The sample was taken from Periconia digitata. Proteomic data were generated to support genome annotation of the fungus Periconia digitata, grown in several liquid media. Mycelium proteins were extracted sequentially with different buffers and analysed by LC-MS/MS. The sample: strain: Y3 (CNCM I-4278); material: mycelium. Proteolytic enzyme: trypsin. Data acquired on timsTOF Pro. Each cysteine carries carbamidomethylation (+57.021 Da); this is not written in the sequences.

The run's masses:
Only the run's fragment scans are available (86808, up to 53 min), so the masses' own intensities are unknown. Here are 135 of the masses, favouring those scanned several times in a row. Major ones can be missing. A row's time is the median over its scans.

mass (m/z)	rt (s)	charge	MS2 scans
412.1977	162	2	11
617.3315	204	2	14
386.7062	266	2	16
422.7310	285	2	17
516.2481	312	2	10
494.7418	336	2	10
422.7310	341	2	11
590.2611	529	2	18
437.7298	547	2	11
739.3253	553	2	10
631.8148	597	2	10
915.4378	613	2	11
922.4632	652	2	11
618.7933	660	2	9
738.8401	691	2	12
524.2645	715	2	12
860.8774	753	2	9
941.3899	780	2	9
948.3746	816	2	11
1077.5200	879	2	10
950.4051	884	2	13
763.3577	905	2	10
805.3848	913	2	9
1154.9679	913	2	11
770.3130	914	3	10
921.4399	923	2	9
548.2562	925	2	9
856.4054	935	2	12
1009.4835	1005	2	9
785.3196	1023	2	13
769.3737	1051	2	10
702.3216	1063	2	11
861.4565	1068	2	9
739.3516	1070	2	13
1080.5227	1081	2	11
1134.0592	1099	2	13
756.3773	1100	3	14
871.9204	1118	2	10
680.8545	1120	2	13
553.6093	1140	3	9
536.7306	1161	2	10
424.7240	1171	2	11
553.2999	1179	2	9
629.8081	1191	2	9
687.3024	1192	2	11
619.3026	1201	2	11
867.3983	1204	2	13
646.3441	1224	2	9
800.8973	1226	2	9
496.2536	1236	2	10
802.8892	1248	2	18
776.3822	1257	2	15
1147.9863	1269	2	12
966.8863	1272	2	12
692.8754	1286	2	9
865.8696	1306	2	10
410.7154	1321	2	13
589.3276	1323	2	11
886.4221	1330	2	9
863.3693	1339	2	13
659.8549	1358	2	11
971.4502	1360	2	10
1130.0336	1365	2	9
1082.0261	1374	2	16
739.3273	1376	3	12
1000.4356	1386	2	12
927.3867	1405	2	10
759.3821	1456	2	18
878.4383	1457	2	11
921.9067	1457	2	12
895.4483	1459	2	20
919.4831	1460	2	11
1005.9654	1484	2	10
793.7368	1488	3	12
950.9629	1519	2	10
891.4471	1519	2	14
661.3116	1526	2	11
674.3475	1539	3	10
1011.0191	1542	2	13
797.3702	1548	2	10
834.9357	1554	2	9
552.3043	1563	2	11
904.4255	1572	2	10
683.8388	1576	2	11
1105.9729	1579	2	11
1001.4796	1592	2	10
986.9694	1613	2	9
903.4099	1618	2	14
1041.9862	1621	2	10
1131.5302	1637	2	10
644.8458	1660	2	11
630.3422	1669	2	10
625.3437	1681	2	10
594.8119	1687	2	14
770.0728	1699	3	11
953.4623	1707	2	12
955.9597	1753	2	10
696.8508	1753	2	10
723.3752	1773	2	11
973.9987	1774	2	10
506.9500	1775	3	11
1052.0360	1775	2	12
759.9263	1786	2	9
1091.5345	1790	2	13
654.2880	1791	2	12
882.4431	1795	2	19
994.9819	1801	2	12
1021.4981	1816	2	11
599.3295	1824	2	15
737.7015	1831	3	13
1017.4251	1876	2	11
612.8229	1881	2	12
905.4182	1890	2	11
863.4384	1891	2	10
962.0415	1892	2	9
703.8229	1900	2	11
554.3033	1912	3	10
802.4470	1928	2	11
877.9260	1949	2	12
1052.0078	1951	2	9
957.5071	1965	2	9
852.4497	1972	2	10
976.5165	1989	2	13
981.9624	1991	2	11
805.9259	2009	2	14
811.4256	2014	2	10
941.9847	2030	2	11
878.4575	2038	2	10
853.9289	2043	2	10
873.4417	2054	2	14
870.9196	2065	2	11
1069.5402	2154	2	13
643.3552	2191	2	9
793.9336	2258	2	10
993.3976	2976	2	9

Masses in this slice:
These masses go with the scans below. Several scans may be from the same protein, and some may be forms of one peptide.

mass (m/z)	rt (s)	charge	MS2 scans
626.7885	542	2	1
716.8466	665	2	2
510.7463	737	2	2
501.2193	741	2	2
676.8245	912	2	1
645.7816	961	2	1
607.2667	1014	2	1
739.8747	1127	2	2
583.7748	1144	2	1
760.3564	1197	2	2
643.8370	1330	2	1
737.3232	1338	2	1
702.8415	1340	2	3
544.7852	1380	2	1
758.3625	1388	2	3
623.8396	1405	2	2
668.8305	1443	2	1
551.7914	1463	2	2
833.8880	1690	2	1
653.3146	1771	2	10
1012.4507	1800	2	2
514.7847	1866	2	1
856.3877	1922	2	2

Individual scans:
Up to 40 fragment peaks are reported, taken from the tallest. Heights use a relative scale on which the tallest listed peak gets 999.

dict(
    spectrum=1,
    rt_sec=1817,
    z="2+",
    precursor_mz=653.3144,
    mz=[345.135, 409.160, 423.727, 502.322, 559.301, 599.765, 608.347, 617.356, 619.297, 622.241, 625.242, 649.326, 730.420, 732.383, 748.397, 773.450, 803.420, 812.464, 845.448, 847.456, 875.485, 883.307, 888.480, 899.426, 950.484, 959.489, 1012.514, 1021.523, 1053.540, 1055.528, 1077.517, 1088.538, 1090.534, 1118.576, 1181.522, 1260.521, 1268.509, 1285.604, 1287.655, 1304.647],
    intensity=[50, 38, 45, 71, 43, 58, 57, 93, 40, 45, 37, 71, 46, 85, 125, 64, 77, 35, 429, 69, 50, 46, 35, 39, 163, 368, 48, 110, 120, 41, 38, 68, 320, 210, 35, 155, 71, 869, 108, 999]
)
Likeliest peptide: SQMDNLDEIIK - 0.98
Source protein: Translation initiation factor RLI1 (PDIGIT_LOCUS648, A0A9W4U1D3)
Peak identities:
m/z 502.322: y4
m/z 617.356: y5
m/z 730.420: y6
m/z 959.489: y8
m/z 1090.534: y9
Probably mixed in: WPAFAIQQTDK [z=2] - y5 619.297, y6 732.383, y7 803.420, y8 950.484, y9 1021.523, y10 1118.576

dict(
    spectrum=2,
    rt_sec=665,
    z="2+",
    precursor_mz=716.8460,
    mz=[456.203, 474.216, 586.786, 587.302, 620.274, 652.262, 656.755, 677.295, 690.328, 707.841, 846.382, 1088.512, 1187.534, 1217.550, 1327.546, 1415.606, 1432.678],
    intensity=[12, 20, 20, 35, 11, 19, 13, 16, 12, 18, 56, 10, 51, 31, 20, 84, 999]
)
Likeliest peptide: SKEELQVEEDAR - 0.90
Source protein: Metal-dependent protein hydrolase (PDIGIT_LOCUS11868, A0A9W4XNT5)
Peak identities:
m/z 846.382: y7
m/z 1088.512: y9
m/z 1217.550: y10
m/z 474.216: b4
m/z 587.302: b5
m/z 1187.534: b10
m/z 456.203: b4-18
m/z 707.841: precursor-18^2+
m/z 1432.678: precursor

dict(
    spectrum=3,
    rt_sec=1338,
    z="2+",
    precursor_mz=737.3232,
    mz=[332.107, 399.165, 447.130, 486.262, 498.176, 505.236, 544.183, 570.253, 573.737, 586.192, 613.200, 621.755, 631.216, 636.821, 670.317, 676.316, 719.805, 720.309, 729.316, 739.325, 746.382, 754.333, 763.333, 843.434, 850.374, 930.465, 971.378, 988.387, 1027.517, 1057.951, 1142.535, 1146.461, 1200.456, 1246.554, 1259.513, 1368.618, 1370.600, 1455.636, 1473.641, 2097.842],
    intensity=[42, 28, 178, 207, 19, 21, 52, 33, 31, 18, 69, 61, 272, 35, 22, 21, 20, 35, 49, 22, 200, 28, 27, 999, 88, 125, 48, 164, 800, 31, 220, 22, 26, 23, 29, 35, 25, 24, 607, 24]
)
Likeliest peptide: DSEDPSPPYPDVR - 0.99
Source protein: Glutamine synthetase (PDIGIT_LOCUS12784, A0A9W4XVN8)
Peak identities:
m/z 486.262: y4
m/z 746.382: y6
m/z 843.434: y7
m/z 930.465: y8
m/z 1027.517: y9
m/z 1142.535: y10
m/z 332.107: b3
m/z 447.130: b4
m/z 544.183: b5
m/z 631.216: b6
m/z 988.387: b9
m/z 1200.456: b11
m/z 613.200: b6-18
m/z 1473.641: precursor
m/z 570.253: int PPYPD

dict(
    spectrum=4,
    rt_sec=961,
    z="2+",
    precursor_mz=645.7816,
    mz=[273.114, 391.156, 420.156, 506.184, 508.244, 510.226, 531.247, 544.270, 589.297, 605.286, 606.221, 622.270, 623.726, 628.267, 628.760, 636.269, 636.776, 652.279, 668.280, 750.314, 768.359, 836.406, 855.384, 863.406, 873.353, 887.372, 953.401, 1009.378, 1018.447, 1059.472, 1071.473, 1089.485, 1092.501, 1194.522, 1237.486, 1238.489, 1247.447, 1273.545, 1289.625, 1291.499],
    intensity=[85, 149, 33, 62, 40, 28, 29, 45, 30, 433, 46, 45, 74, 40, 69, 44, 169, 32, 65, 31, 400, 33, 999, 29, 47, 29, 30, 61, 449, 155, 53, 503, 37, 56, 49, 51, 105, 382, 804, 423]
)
Likeliest peptide: SNAYSYPTMEK - 0.99
Source protein: Translation initiation factor RLI1 (PDIGIT_LOCUS648, A0A9W4U1D3)
Peak identities:
m/z 508.244: y4
m/z 605.286: y5
m/z 768.359: y6
m/z 855.384: y7
m/z 1018.447: y8
m/z 1089.485: y9
m/z 273.114: b3
m/z 1071.473: y9-18
m/z 506.184: b5-17
m/z 668.280: b6-18
m/z 636.776: precursor-18^2+

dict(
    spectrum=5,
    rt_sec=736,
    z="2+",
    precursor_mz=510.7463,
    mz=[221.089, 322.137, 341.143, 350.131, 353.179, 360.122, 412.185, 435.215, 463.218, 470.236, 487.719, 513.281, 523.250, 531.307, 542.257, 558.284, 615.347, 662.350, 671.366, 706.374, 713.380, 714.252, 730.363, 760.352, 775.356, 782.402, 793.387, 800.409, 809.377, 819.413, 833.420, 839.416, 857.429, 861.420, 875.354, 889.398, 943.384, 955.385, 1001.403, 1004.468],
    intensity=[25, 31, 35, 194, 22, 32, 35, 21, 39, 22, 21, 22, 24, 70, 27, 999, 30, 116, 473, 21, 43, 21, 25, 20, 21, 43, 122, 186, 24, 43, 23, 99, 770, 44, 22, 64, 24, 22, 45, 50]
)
Likeliest peptide: not identified

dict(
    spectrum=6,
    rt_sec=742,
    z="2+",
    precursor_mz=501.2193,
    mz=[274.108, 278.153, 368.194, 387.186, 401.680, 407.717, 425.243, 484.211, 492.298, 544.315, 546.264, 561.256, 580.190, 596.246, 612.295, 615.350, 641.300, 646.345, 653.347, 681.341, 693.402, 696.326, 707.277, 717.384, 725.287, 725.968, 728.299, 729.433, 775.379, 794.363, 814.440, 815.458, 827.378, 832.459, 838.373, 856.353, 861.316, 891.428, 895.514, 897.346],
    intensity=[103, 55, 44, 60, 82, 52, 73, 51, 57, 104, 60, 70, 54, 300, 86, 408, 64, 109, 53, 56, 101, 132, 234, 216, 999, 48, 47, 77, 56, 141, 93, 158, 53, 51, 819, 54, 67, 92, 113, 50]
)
Likeliest peptide: YLECSAMK - 0.95
Source protein: GTP-binding protein RHO3 (PDIGIT_LOCUS9064, A0A9W4XSJ1)
Peak identities:
m/z 278.153: y2
m/z 596.246: y5
m/z 725.287: y6
m/z 838.373: y7
m/z 707.277: y6-18

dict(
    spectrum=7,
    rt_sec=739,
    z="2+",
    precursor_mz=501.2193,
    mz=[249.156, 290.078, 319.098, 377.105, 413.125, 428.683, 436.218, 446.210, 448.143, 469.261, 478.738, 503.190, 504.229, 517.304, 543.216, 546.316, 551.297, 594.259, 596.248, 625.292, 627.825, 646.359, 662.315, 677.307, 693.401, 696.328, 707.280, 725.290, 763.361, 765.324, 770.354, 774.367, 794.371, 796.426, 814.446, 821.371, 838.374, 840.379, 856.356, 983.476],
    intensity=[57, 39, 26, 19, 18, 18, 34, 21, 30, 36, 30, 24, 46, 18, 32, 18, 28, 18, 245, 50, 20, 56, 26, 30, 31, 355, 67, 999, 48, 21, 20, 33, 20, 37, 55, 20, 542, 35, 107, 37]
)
Same precursor as scan 6 and at about the same time. The peaks in common include that scan's y5, y6 and y7.
Likeliest peptide: YLECSAMK - 0.99
Source protein: GTP-binding protein RHO3 (PDIGIT_LOCUS9064, A0A9W4XSJ1)
Peak identities:
m/z 436.218: y4
m/z 596.248: y5
m/z 725.290: y6
m/z 838.374: y7
m/z 707.280: y6-18
m/z 249.156: a2
m/z 290.078: int EC

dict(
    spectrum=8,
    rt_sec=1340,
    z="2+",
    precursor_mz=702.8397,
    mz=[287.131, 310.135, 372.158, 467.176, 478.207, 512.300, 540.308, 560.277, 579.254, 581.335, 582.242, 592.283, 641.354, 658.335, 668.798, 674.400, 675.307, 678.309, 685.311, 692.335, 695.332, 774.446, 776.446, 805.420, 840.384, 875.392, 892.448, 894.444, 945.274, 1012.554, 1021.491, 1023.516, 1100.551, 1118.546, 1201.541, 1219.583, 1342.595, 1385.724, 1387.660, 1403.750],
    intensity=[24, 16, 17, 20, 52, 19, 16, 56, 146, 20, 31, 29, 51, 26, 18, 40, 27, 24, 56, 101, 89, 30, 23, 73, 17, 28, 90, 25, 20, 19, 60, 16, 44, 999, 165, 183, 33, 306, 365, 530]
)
Likeliest peptide: ANTPESLLTGCNK - 0.99
Source protein: Translation initiation factor RLI1 (PDIGIT_LOCUS648, A0A9W4U1D3)
Peak identities:
m/z 478.207: y4
m/z 579.254: y5
m/z 692.335: y6
m/z 805.420: y7
m/z 892.448: y8
m/z 1021.491: y9
m/z 1118.546: y10
m/z 1219.583: y11
m/z 287.131: b3
m/z 675.307: y6-17
m/z 582.242: b6-18
m/z 695.332: b7-18

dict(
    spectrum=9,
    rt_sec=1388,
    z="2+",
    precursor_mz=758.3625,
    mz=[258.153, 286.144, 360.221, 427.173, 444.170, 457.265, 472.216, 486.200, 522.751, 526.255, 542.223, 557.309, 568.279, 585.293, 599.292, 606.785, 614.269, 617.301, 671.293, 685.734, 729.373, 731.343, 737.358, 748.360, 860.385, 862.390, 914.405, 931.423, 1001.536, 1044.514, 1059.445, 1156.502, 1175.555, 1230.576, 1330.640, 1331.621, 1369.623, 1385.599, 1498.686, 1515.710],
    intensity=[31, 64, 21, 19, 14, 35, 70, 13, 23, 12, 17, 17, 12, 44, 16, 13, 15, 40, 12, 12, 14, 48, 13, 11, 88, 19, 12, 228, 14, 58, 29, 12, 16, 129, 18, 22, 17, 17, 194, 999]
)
Likeliest peptide: WVGEIAENCPNVK - 0.99
Source protein: GTP-binding protein RHO3 (PDIGIT_LOCUS9064, A0A9W4XSJ1)
Peak identities:
m/z 360.221: y3
m/z 617.301: y5
m/z 731.343: y6
m/z 860.385: y7
m/z 931.423: y8
m/z 1044.514: y9
m/z 522.751: y9^2+
m/z 1230.576: y11
m/z 472.216: b4
m/z 585.293: b5
m/z 1059.445: b9
m/z 1156.502: b10
m/z 1369.623: b12
m/z 914.405: y8-17
m/z 606.785: y11-18^2+
m/z 258.153: a2
m/z 1515.710: precursor

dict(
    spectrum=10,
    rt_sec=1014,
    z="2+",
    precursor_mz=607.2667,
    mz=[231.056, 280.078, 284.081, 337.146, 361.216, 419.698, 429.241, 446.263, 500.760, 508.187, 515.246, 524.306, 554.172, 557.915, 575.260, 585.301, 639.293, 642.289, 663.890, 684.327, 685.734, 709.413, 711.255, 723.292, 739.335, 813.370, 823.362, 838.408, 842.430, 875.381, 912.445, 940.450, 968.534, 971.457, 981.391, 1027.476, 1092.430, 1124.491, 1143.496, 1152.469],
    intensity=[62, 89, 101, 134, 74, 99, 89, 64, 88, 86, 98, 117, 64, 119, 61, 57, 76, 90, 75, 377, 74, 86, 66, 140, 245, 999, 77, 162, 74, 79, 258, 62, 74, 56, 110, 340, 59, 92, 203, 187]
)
Likeliest peptide: ADDVECTYIK - 0.99
Source protein: Zn(2)-C6 fungal-type domain-containing protein (PDIGIT_LOCUS12849, A0A9W4URK2)
Peak identities:
m/z 524.306: y4
m/z 684.327: y5
m/z 813.370: y6
m/z 912.445: y7
m/z 1027.476: y8
m/z 1124.491: y9-18

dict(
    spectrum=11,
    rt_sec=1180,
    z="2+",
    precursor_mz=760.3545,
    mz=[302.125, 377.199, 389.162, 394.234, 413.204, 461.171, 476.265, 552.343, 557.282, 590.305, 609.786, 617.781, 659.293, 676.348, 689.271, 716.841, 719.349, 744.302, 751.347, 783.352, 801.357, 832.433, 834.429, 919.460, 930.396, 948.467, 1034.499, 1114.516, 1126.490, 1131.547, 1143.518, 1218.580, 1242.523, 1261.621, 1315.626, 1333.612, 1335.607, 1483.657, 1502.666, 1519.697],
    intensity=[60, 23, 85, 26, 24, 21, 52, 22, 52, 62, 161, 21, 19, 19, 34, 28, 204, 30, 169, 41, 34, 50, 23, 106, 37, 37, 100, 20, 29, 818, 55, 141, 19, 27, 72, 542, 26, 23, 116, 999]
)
Likeliest peptide: SVDSPDSLENVETK - 0.99
Source protein: GTP-binding protein RHO3 (PDIGIT_LOCUS9064, A0A9W4XSJ1)
Peak identities:
m/z 377.199: y3
m/z 476.265: y4
m/z 590.305: y5
m/z 719.349: y6
m/z 832.433: y7
m/z 919.460: y8
m/z 1034.499: y9
m/z 1131.547: y10
m/z 1218.580: y11
m/z 609.786: y11^2+
m/z 1333.612: y12
m/z 716.841: y13^2+
m/z 389.162: b4
m/z 801.357: b8
m/z 930.396: b9
m/z 1143.518: b11
m/z 1114.516: y10-17
m/z 557.282: y10-18^2+
m/z 783.352: b8-18
m/z 1126.490: b11-17
m/z 751.347: precursor-18^2+
m/z 1519.697: precursor

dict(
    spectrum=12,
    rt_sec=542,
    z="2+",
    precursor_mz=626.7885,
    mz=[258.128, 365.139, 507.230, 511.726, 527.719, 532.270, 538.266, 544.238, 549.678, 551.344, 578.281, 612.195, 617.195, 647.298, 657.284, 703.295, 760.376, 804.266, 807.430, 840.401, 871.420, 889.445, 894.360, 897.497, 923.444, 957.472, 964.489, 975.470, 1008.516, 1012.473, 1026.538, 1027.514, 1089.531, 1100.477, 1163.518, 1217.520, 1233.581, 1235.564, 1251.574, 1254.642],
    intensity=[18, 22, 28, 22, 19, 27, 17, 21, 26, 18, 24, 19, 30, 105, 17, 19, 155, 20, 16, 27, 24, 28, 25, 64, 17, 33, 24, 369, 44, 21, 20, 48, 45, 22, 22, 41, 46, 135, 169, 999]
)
Likeliest peptide: YNSQLDQEQK - 0.99
Source protein: Translation initiation factor RLI1 (PDIGIT_LOCUS648, A0A9W4U1D3)
Peak identities:
m/z 532.270: y4
m/z 647.298: y5
m/z 760.376: y6
m/z 975.470: y8
m/z 1089.531: y9
m/z 365.139: b3
m/z 871.420: y7-17
m/z 957.472: y8-18
m/z 703.295: b6-18

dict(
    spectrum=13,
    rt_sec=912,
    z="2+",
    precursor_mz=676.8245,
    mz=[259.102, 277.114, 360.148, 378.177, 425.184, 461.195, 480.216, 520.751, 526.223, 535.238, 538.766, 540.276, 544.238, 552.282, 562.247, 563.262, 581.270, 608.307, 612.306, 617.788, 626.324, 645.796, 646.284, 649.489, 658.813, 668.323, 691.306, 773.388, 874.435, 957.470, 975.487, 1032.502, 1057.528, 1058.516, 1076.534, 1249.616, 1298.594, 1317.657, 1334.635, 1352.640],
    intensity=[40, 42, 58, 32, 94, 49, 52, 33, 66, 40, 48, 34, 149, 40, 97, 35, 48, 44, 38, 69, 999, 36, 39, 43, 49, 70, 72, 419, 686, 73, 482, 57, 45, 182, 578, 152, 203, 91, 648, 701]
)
Likeliest peptide: EFTTTFPGHSTK - 0.99
Source protein: Metal-dependent protein hydrolase (PDIGIT_LOCUS11868, A0A9W4XNT5)
Peak identities:
m/z 626.324: y6
m/z 773.388: y7
m/z 874.435: y8
m/z 975.487: y9
m/z 1076.534: y10
m/z 538.766: y10^2+
m/z 612.306: y11^2+
m/z 277.114: b2
m/z 608.307: y6-18
m/z 957.470: y9-18
m/z 1058.516: y10-18
m/z 259.102: b2-18
m/z 360.148: b3-18
m/z 461.195: b4-18
m/z 562.247: b5-18
m/z 544.238: b10-18^2+
m/z 668.323: precursor-17^2+
m/z 1352.640: precursor
m/z 480.216: int PGHST

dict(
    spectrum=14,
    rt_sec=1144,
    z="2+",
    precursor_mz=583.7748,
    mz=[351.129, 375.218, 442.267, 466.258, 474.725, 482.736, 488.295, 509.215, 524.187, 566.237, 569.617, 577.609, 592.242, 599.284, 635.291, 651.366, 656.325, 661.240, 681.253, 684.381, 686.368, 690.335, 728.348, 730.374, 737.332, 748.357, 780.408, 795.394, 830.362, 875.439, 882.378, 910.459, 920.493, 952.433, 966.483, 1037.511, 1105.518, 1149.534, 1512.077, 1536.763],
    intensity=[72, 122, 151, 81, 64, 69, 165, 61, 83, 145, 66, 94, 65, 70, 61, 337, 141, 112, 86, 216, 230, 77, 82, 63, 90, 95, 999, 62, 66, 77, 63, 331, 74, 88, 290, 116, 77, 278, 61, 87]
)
Likeliest peptide: EAGEEYIIDK - 0.99
Source protein: Translation initiation factor RLI1 (PDIGIT_LOCUS648, A0A9W4U1D3)
Peak identities:
m/z 375.218: y3
m/z 488.295: y4
m/z 651.366: y5
m/z 780.408: y6
m/z 966.483: y8
m/z 1037.511: y9
m/z 474.725: y8-18^2+
m/z 661.240: b6-18

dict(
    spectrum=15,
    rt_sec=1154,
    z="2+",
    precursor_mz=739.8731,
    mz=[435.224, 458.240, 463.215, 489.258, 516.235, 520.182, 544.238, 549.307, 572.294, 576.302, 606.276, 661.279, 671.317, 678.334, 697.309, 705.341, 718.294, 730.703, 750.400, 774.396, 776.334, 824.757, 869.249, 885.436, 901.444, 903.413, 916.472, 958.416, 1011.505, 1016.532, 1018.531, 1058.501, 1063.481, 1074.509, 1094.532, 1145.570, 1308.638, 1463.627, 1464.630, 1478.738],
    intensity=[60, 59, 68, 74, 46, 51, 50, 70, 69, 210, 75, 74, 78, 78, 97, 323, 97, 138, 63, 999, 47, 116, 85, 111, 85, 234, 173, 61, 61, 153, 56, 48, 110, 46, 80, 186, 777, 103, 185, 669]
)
Likeliest peptide: VAYELEPSTTGSPK - 0.90
Source protein: Peptidyl-prolyl cis-trans isomerase (PDIGIT_LOCUS6873, A0A9W4UEE6)
Peak identities:
m/z 489.258: y5
m/z 774.396: y8
m/z 1016.532: y10
m/z 1145.570: y11
m/z 1308.638: y12
m/z 463.215: b4
m/z 576.302: b5
m/z 705.341: b6
m/z 572.294: y6-18
m/z 885.436: y9-18
m/z 435.224: a4
m/z 1478.738: precursor

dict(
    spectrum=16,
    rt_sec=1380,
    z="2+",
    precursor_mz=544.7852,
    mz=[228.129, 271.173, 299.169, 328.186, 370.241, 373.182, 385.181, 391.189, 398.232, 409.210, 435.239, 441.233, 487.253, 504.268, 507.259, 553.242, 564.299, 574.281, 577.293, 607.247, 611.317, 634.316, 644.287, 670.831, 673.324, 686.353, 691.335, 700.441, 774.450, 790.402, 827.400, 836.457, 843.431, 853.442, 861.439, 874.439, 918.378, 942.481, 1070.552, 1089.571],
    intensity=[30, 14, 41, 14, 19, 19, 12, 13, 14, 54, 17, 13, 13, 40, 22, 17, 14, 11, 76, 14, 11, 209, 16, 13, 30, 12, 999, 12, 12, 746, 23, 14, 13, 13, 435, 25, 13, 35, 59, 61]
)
Likeliest peptide: GGLAVGGPAFDK - 0.99
Source protein: PSP1 C-terminal domain-containing protein (PDIGIT_LOCUS3381, A0A9W4U8H0)
Peak identities:
m/z 577.293: y5
m/z 634.316: y6
m/z 691.335: y7
m/z 790.402: y8
m/z 861.439: y9
m/z 228.129: b3
m/z 299.169: b4
m/z 398.232: b5
m/z 673.324: y7-18
m/z 843.431: y9-18
m/z 271.173: a4
m/z 370.241: a5
m/z 373.182: int GPAF

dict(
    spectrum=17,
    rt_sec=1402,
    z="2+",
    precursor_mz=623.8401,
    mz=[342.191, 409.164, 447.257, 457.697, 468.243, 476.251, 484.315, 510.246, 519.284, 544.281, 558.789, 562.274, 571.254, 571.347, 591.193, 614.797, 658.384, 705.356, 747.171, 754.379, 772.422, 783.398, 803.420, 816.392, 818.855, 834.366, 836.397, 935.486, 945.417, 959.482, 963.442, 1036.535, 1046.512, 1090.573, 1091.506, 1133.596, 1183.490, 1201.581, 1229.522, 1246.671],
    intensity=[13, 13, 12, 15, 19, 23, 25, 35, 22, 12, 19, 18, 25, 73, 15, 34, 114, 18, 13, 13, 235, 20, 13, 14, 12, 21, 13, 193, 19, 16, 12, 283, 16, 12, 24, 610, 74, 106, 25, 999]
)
Likeliest peptide: LPTYNSSPLVR - 0.99
Source protein: Metal-dependent protein hydrolase (PDIGIT_LOCUS11868, A0A9W4XNT5)
Peak identities:
m/z 484.315: y4
m/z 571.347: y5
m/z 658.384: y6
m/z 772.422: y7
m/z 935.486: y8
m/z 468.243: y8^2+
m/z 1036.535: y9
m/z 1133.596: y10
m/z 510.246: y9-17^2+
m/z 558.789: y10-17^2+
m/z 1246.671: precursor

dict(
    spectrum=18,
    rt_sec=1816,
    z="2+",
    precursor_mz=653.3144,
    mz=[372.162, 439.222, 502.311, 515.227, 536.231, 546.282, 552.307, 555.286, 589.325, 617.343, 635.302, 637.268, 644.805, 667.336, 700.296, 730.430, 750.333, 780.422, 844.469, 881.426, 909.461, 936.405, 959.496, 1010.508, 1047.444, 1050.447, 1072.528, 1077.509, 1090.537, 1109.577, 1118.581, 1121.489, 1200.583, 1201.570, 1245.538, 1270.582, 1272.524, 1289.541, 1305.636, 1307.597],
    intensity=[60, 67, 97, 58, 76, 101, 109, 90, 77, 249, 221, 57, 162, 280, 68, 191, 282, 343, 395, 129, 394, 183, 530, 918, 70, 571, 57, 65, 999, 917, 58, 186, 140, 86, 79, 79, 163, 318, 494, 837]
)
The same precursor as scan 1 and at about the same time. Shared peaks include scan 1's y5, y6, y8 and y9.
Likeliest peptide: SQMDNLDEIIK - 0.99
Source protein: Translation initiation factor RLI1 (PDIGIT_LOCUS648, A0A9W4U1D3)
Peak identities:
m/z 617.343: y5
m/z 730.430: y6
m/z 844.469: y7
m/z 959.496: y8
m/z 1090.537: y9
m/z 1072.528: y9-18
m/z 1200.583: y10-18
m/z 1201.570: y10-17
m/z 644.805: precursor-17^2+

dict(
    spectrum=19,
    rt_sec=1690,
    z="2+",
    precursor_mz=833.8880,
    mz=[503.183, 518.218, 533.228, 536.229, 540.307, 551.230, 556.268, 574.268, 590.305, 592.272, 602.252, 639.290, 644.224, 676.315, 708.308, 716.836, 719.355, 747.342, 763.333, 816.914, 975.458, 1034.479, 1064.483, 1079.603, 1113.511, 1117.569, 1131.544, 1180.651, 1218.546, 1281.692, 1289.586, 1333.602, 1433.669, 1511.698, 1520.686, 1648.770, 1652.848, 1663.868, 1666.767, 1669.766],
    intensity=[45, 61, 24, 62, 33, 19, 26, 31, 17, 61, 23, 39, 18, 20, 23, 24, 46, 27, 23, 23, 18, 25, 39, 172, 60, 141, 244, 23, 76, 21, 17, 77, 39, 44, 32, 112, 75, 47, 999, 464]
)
Against scan 11, the neutral mass is about 147.07 Da heavier. The peaks in common include scan 11's y5, y6, y9, y10, y12 and y13^2+. Moved by the same mass: scan 11's b4 to 536.229 (b5 here).
Likeliest peptide: FSVDSPDSLENVETK - 0.90
Source protein: GTP-binding protein RHO3 (PDIGIT_LOCUS9064, A0A9W4XSJ1)
Peak identities:
m/z 590.305: y5
m/z 719.355: y6
m/z 1034.479: y9
m/z 1131.544: y10
m/z 1333.602: y12
m/z 716.836: y13^2+
m/z 536.229: b5
m/z 1520.686: b14
m/z 518.218: b5-18
m/z 1666.767: precursor

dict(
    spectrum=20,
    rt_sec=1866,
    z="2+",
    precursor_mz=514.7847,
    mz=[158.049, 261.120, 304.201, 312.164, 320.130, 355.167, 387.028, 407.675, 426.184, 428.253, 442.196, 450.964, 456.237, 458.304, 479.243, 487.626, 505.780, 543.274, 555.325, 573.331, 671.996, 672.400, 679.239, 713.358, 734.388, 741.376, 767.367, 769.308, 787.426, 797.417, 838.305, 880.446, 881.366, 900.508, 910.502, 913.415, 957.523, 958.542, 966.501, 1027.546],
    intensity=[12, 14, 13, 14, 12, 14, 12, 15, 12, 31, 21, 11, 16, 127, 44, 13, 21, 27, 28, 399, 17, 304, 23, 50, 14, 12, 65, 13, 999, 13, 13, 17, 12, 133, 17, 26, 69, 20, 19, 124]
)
Likeliest peptide: AGIDVDGILR - 0.99
Source protein: Glutamine synthetase (PDIGIT_LOCUS12784, A0A9W4XVN8)
Peak identities:
m/z 458.304: y4
m/z 573.331: y5
m/z 672.400: y6
m/z 787.426: y7
m/z 900.508: y8
m/z 957.523: y9
m/z 456.237: b5
m/z 741.376: b8
m/z 555.325: y5-18
m/z 505.780: precursor-18^2+

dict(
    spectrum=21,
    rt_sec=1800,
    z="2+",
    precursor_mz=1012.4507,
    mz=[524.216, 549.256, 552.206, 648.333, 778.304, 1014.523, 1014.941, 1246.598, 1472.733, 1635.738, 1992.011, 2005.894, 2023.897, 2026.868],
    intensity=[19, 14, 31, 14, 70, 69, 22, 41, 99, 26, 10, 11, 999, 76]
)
Likeliest peptide: LCDYPEPGPEFAVASESR - 0.90
Source protein: Apple domain-containing protein (PDIGIT_LOCUS3275, A0A9W4U8A5)
Peak identities:
m/z 549.256: y5
m/z 648.333: y6
m/z 1246.598: y12
m/z 1635.738: y15
m/z 552.206: b4
m/z 778.304: b6
m/z 524.216: a4
m/z 2023.897: precursor

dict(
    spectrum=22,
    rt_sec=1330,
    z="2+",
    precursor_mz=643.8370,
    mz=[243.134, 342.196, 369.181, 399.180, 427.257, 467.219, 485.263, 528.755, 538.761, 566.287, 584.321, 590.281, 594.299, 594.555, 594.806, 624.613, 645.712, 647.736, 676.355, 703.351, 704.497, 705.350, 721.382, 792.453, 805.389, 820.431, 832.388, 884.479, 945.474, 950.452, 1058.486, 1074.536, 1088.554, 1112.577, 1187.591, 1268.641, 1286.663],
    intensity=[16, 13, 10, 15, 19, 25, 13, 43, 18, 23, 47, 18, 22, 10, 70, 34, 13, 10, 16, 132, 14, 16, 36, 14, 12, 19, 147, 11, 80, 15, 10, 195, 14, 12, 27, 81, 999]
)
Likeliest peptide: VLELEHVYER - 0.99
Source protein: Translation initiation factor RLI1 (PDIGIT_LOCUS648, A0A9W4U1D3)
Peak identities:
m/z 467.219: y3
m/z 566.287: y4
m/z 703.351: y5
m/z 832.388: y6
m/z 945.474: y7
m/z 1187.591: y9
m/z 594.299: y9^2+
m/z 342.196: b3
m/z 584.321: b5
m/z 721.382: b6
m/z 528.755: y8-18^2+
m/z 1286.663: precursor

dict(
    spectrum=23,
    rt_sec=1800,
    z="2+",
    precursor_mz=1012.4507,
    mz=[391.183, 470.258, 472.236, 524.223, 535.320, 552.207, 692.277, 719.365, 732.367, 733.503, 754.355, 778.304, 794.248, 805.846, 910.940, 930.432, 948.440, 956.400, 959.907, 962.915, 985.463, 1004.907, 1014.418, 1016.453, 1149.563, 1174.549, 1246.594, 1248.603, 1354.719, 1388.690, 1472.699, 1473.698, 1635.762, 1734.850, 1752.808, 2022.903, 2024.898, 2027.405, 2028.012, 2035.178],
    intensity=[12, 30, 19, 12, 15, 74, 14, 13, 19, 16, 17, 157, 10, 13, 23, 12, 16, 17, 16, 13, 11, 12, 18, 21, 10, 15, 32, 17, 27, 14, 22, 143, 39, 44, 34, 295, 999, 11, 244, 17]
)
Same precursor as scan 21 and at about the same time. The peaks in common include that scan's b4, b6, y12 and y15.
Likeliest peptide: LCDYPEPGPEFAVASESR - 0.90
Source protein: Apple domain-containing protein (PDIGIT_LOCUS3275, A0A9W4U8A5)
Peak identities:
m/z 719.365: y7
m/z 1149.563: y11
m/z 1246.594: y12
m/z 1472.699: y14
m/z 1635.762: y15
m/z 552.207: b4
m/z 778.304: b6

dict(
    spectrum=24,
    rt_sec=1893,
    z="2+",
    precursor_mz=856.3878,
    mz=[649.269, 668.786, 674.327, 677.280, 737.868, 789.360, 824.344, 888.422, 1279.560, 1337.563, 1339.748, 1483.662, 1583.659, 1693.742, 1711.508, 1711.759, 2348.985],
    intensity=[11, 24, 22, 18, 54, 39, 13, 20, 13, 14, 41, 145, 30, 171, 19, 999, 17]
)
Likeliest peptide: EVFGDEFVDHFGGTR - 0.90
Source protein: Glutamine synthetase (PDIGIT_LOCUS12784, A0A9W4XVN8)
Peak identities:
m/z 674.327: y6
m/z 789.360: y7
m/z 888.422: y8
m/z 1279.560: y11
m/z 1483.662: y13
m/z 677.280: b6
m/z 824.344: b7
m/z 1711.759: precursor

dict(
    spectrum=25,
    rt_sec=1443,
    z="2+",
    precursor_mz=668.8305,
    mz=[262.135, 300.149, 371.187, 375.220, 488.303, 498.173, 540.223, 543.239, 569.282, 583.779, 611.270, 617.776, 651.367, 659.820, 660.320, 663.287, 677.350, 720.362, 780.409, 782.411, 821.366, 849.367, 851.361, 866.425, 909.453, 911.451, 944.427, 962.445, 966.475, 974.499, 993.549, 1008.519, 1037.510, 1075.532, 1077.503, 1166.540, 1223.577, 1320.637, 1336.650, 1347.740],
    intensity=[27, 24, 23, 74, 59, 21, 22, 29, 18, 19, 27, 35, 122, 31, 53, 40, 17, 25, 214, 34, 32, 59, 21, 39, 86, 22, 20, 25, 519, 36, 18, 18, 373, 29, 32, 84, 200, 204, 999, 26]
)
Against scan 14, the neutral mass is about 170.11 Da heavier. Recurring here: scan 14's y3, y4, y5, y6, y8 and y9.
Likeliest peptide: IGEAGEEYIIDK - 0.99
Source protein: Translation initiation factor RLI1 (PDIGIT_LOCUS648, A0A9W4U1D3)
Peak identities:
m/z 262.135: y2
m/z 375.220: y3
m/z 488.303: y4
m/z 651.367: y5
m/z 780.409: y6
m/z 909.453: y7
m/z 966.475: y8
m/z 1037.510: y9
m/z 1166.540: y10
m/z 583.779: y10^2+
m/z 1223.577: y11
m/z 300.149: b3
m/z 371.187: b4
m/z 849.367: b8
m/z 962.445: b9
m/z 1075.532: b10
m/z 944.427: b9-18
m/z 821.366: a8
m/z 659.820: precursor-18^2+
m/z 660.320: precursor-17^2+
m/z 1336.650: precursor

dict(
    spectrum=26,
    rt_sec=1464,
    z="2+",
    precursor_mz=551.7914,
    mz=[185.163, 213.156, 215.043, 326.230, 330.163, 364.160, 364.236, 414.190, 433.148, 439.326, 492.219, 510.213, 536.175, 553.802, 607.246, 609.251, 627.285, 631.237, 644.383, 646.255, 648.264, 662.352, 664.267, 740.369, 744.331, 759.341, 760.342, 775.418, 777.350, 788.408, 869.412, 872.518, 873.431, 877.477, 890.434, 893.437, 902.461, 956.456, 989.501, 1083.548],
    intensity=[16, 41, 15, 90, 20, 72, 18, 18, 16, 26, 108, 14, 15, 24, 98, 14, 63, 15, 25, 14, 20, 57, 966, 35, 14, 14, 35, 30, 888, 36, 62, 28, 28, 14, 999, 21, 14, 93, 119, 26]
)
Likeliest peptide: LVLLGDGACGK - 0.50; or LVIIGDGACGK - 0.50
The sequence fits with Ile and with Leu.
Source protein: GTP-binding protein RHO3 (PDIGIT_LOCUS9064, A0A9W4XSJ1)
Peak identities (best match):
m/z 364.160: y3
m/z 492.219: y5
m/z 607.246: y6
m/z 664.267: y7
m/z 777.350: y8
m/z 890.434: y9
m/z 989.501: y10
m/z 213.156: b2
m/z 439.326: b4
m/z 646.255: y7-18
m/z 759.341: y8-18
m/z 185.163: a2

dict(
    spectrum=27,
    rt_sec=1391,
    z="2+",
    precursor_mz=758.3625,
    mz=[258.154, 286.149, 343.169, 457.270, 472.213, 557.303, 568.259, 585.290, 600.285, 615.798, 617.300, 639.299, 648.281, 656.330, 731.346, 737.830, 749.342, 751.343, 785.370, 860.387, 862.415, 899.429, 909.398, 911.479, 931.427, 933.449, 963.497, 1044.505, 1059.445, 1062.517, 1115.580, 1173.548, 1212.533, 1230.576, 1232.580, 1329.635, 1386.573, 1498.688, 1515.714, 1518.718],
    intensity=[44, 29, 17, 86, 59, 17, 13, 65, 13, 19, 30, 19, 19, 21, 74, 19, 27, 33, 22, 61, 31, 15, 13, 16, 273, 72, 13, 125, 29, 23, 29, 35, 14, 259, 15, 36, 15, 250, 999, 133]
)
The same precursor as scan 9 and at about the same time. The peaks in common include that scan's b5, b9, y5, y6, y7, y8, y9 and y11.
Likeliest peptide: WVGEIAENCPNVK - 0.99
Source protein: GTP-binding protein RHO3 (PDIGIT_LOCUS9064, A0A9W4XSJ1)
Peak identities:
m/z 457.270: y4
m/z 617.300: y5
m/z 731.346: y6
m/z 860.387: y7
m/z 931.427: y8
m/z 1044.505: y9
m/z 1173.548: y10
m/z 1230.576: y11
m/z 615.798: y11^2+
m/z 1329.635: y12
m/z 286.149: b2
m/z 343.169: b3
m/z 472.213: b4
m/z 585.290: b5
m/z 656.330: b6
m/z 785.370: b7
m/z 899.429: b8
m/z 1059.445: b9
m/z 600.285: y5-17
m/z 1212.533: y11-18
m/z 258.154: a2
m/z 557.303: a5
m/z 749.342: precursor-18^2+
m/z 1515.714: precursor

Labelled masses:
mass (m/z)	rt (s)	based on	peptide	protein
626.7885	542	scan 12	YNSQLDQEQK	Translation initiation factor RLI1 (A0A9W4U1D3)
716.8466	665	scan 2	SKEELQVEEDAR	Metal-dependent protein hydrolase (A0A9W4XNT5)
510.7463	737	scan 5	unlabelled	-
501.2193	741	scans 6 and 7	YLECSAMK	GTP-binding protein RHO3 (A0A9W4XSJ1)
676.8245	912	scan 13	EFTTTFPGHSTK	Metal-dependent protein hydrolase (A0A9W4XNT5)
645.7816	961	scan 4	SNAYSYPTMEK	Translation initiation factor RLI1 (A0A9W4U1D3)
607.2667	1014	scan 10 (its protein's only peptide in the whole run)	ADDVECTYIK	Zn(2)-C6 fungal-type domain-containing protein (A0A9W4URK2) (rests on one peptide)
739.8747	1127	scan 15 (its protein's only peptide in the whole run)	VAYELEPSTTGSPK	Peptidyl-prolyl cis-trans isomerase (A0A9W4UEE6) (rests on one peptide)
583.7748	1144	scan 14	EAGEEYIIDK	Translation initiation factor RLI1 (A0A9W4U1D3)
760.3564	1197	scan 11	SVDSPDSLENVETK	GTP-binding protein RHO3 (A0A9W4XSJ1)
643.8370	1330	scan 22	VLELEHVYER	Translation initiation factor RLI1 (A0A9W4U1D3)
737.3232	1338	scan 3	DSEDPSPPYPDVR	Glutamine synthetase (A0A9W4XVN8)
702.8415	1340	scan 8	ANTPESLLTGCNK	Translation initiation factor RLI1 (A0A9W4U1D3)
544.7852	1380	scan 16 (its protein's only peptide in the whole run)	GGLAVGGPAFDK	PSP1 C-terminal domain-containing protein (A0A9W4U8H0) (rests on one peptide)
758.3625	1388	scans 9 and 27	WVGEIAENCPNVK	GTP-binding protein RHO3 (A0A9W4XSJ1)
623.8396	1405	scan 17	LPTYNSSPLVR	Metal-dependent protein hydrolase (A0A9W4XNT5)
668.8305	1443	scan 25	IGEAGEEYIIDK	Translation initiation factor RLI1 (A0A9W4U1D3)
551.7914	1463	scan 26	LVLLGDGACGK (I or L uncertain)	GTP-binding protein RHO3 (A0A9W4XSJ1)
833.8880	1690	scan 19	FSVDSPDSLENVETK	GTP-binding protein RHO3 (A0A9W4XSJ1)
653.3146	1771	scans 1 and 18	SQMDNLDEIIK	Translation initiation factor RLI1 (A0A9W4U1D3)
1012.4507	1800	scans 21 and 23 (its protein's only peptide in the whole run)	LCDYPEPGPEFAVASESR	Apple domain-containing protein (A0A9W4U8A5) (rests on one peptide)
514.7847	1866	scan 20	AGIDVDGILR	Glutamine synthetase (A0A9W4XVN8)
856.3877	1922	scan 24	EVFGDEFVDHFGGTR	Glutamine synthetase (A0A9W4XVN8)

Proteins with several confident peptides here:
- Scans 1, 4, 8, 12, 14, 18, 22 and 25: 7 peptides of Translation initiation factor RLI1 (PDIGIT_LOCUS648, A0A9W4U1D3). These scans cover residues 191-211, 332-354, 544-556 and 579-588 of its 600 residues.
- Scans 2, 13 and 17: 3 peptides of Metal-dependent protein hydrolase (PDIGIT_LOCUS11868, A0A9W4XNT5). These scans cover residues 70-80, 113-124 and 218-229 of its 386 residues.
- Scans 3, 20 and 24: 3 peptides of Glutamine synthetase (PDIGIT_LOCUS12784, A0A9W4XVN8). These scans cover residues 27-36, 295-307 and 450-464 of its 487 residues.
- Scans 6, 7, 9, 11, 19, 26 and 27: 5 peptides of GTP-binding protein RHO3 (PDIGIT_LOCUS9064, A0A9W4XSJ1). These scans cover residues 130-140, 206-233 and 278-285 of its 316 residues.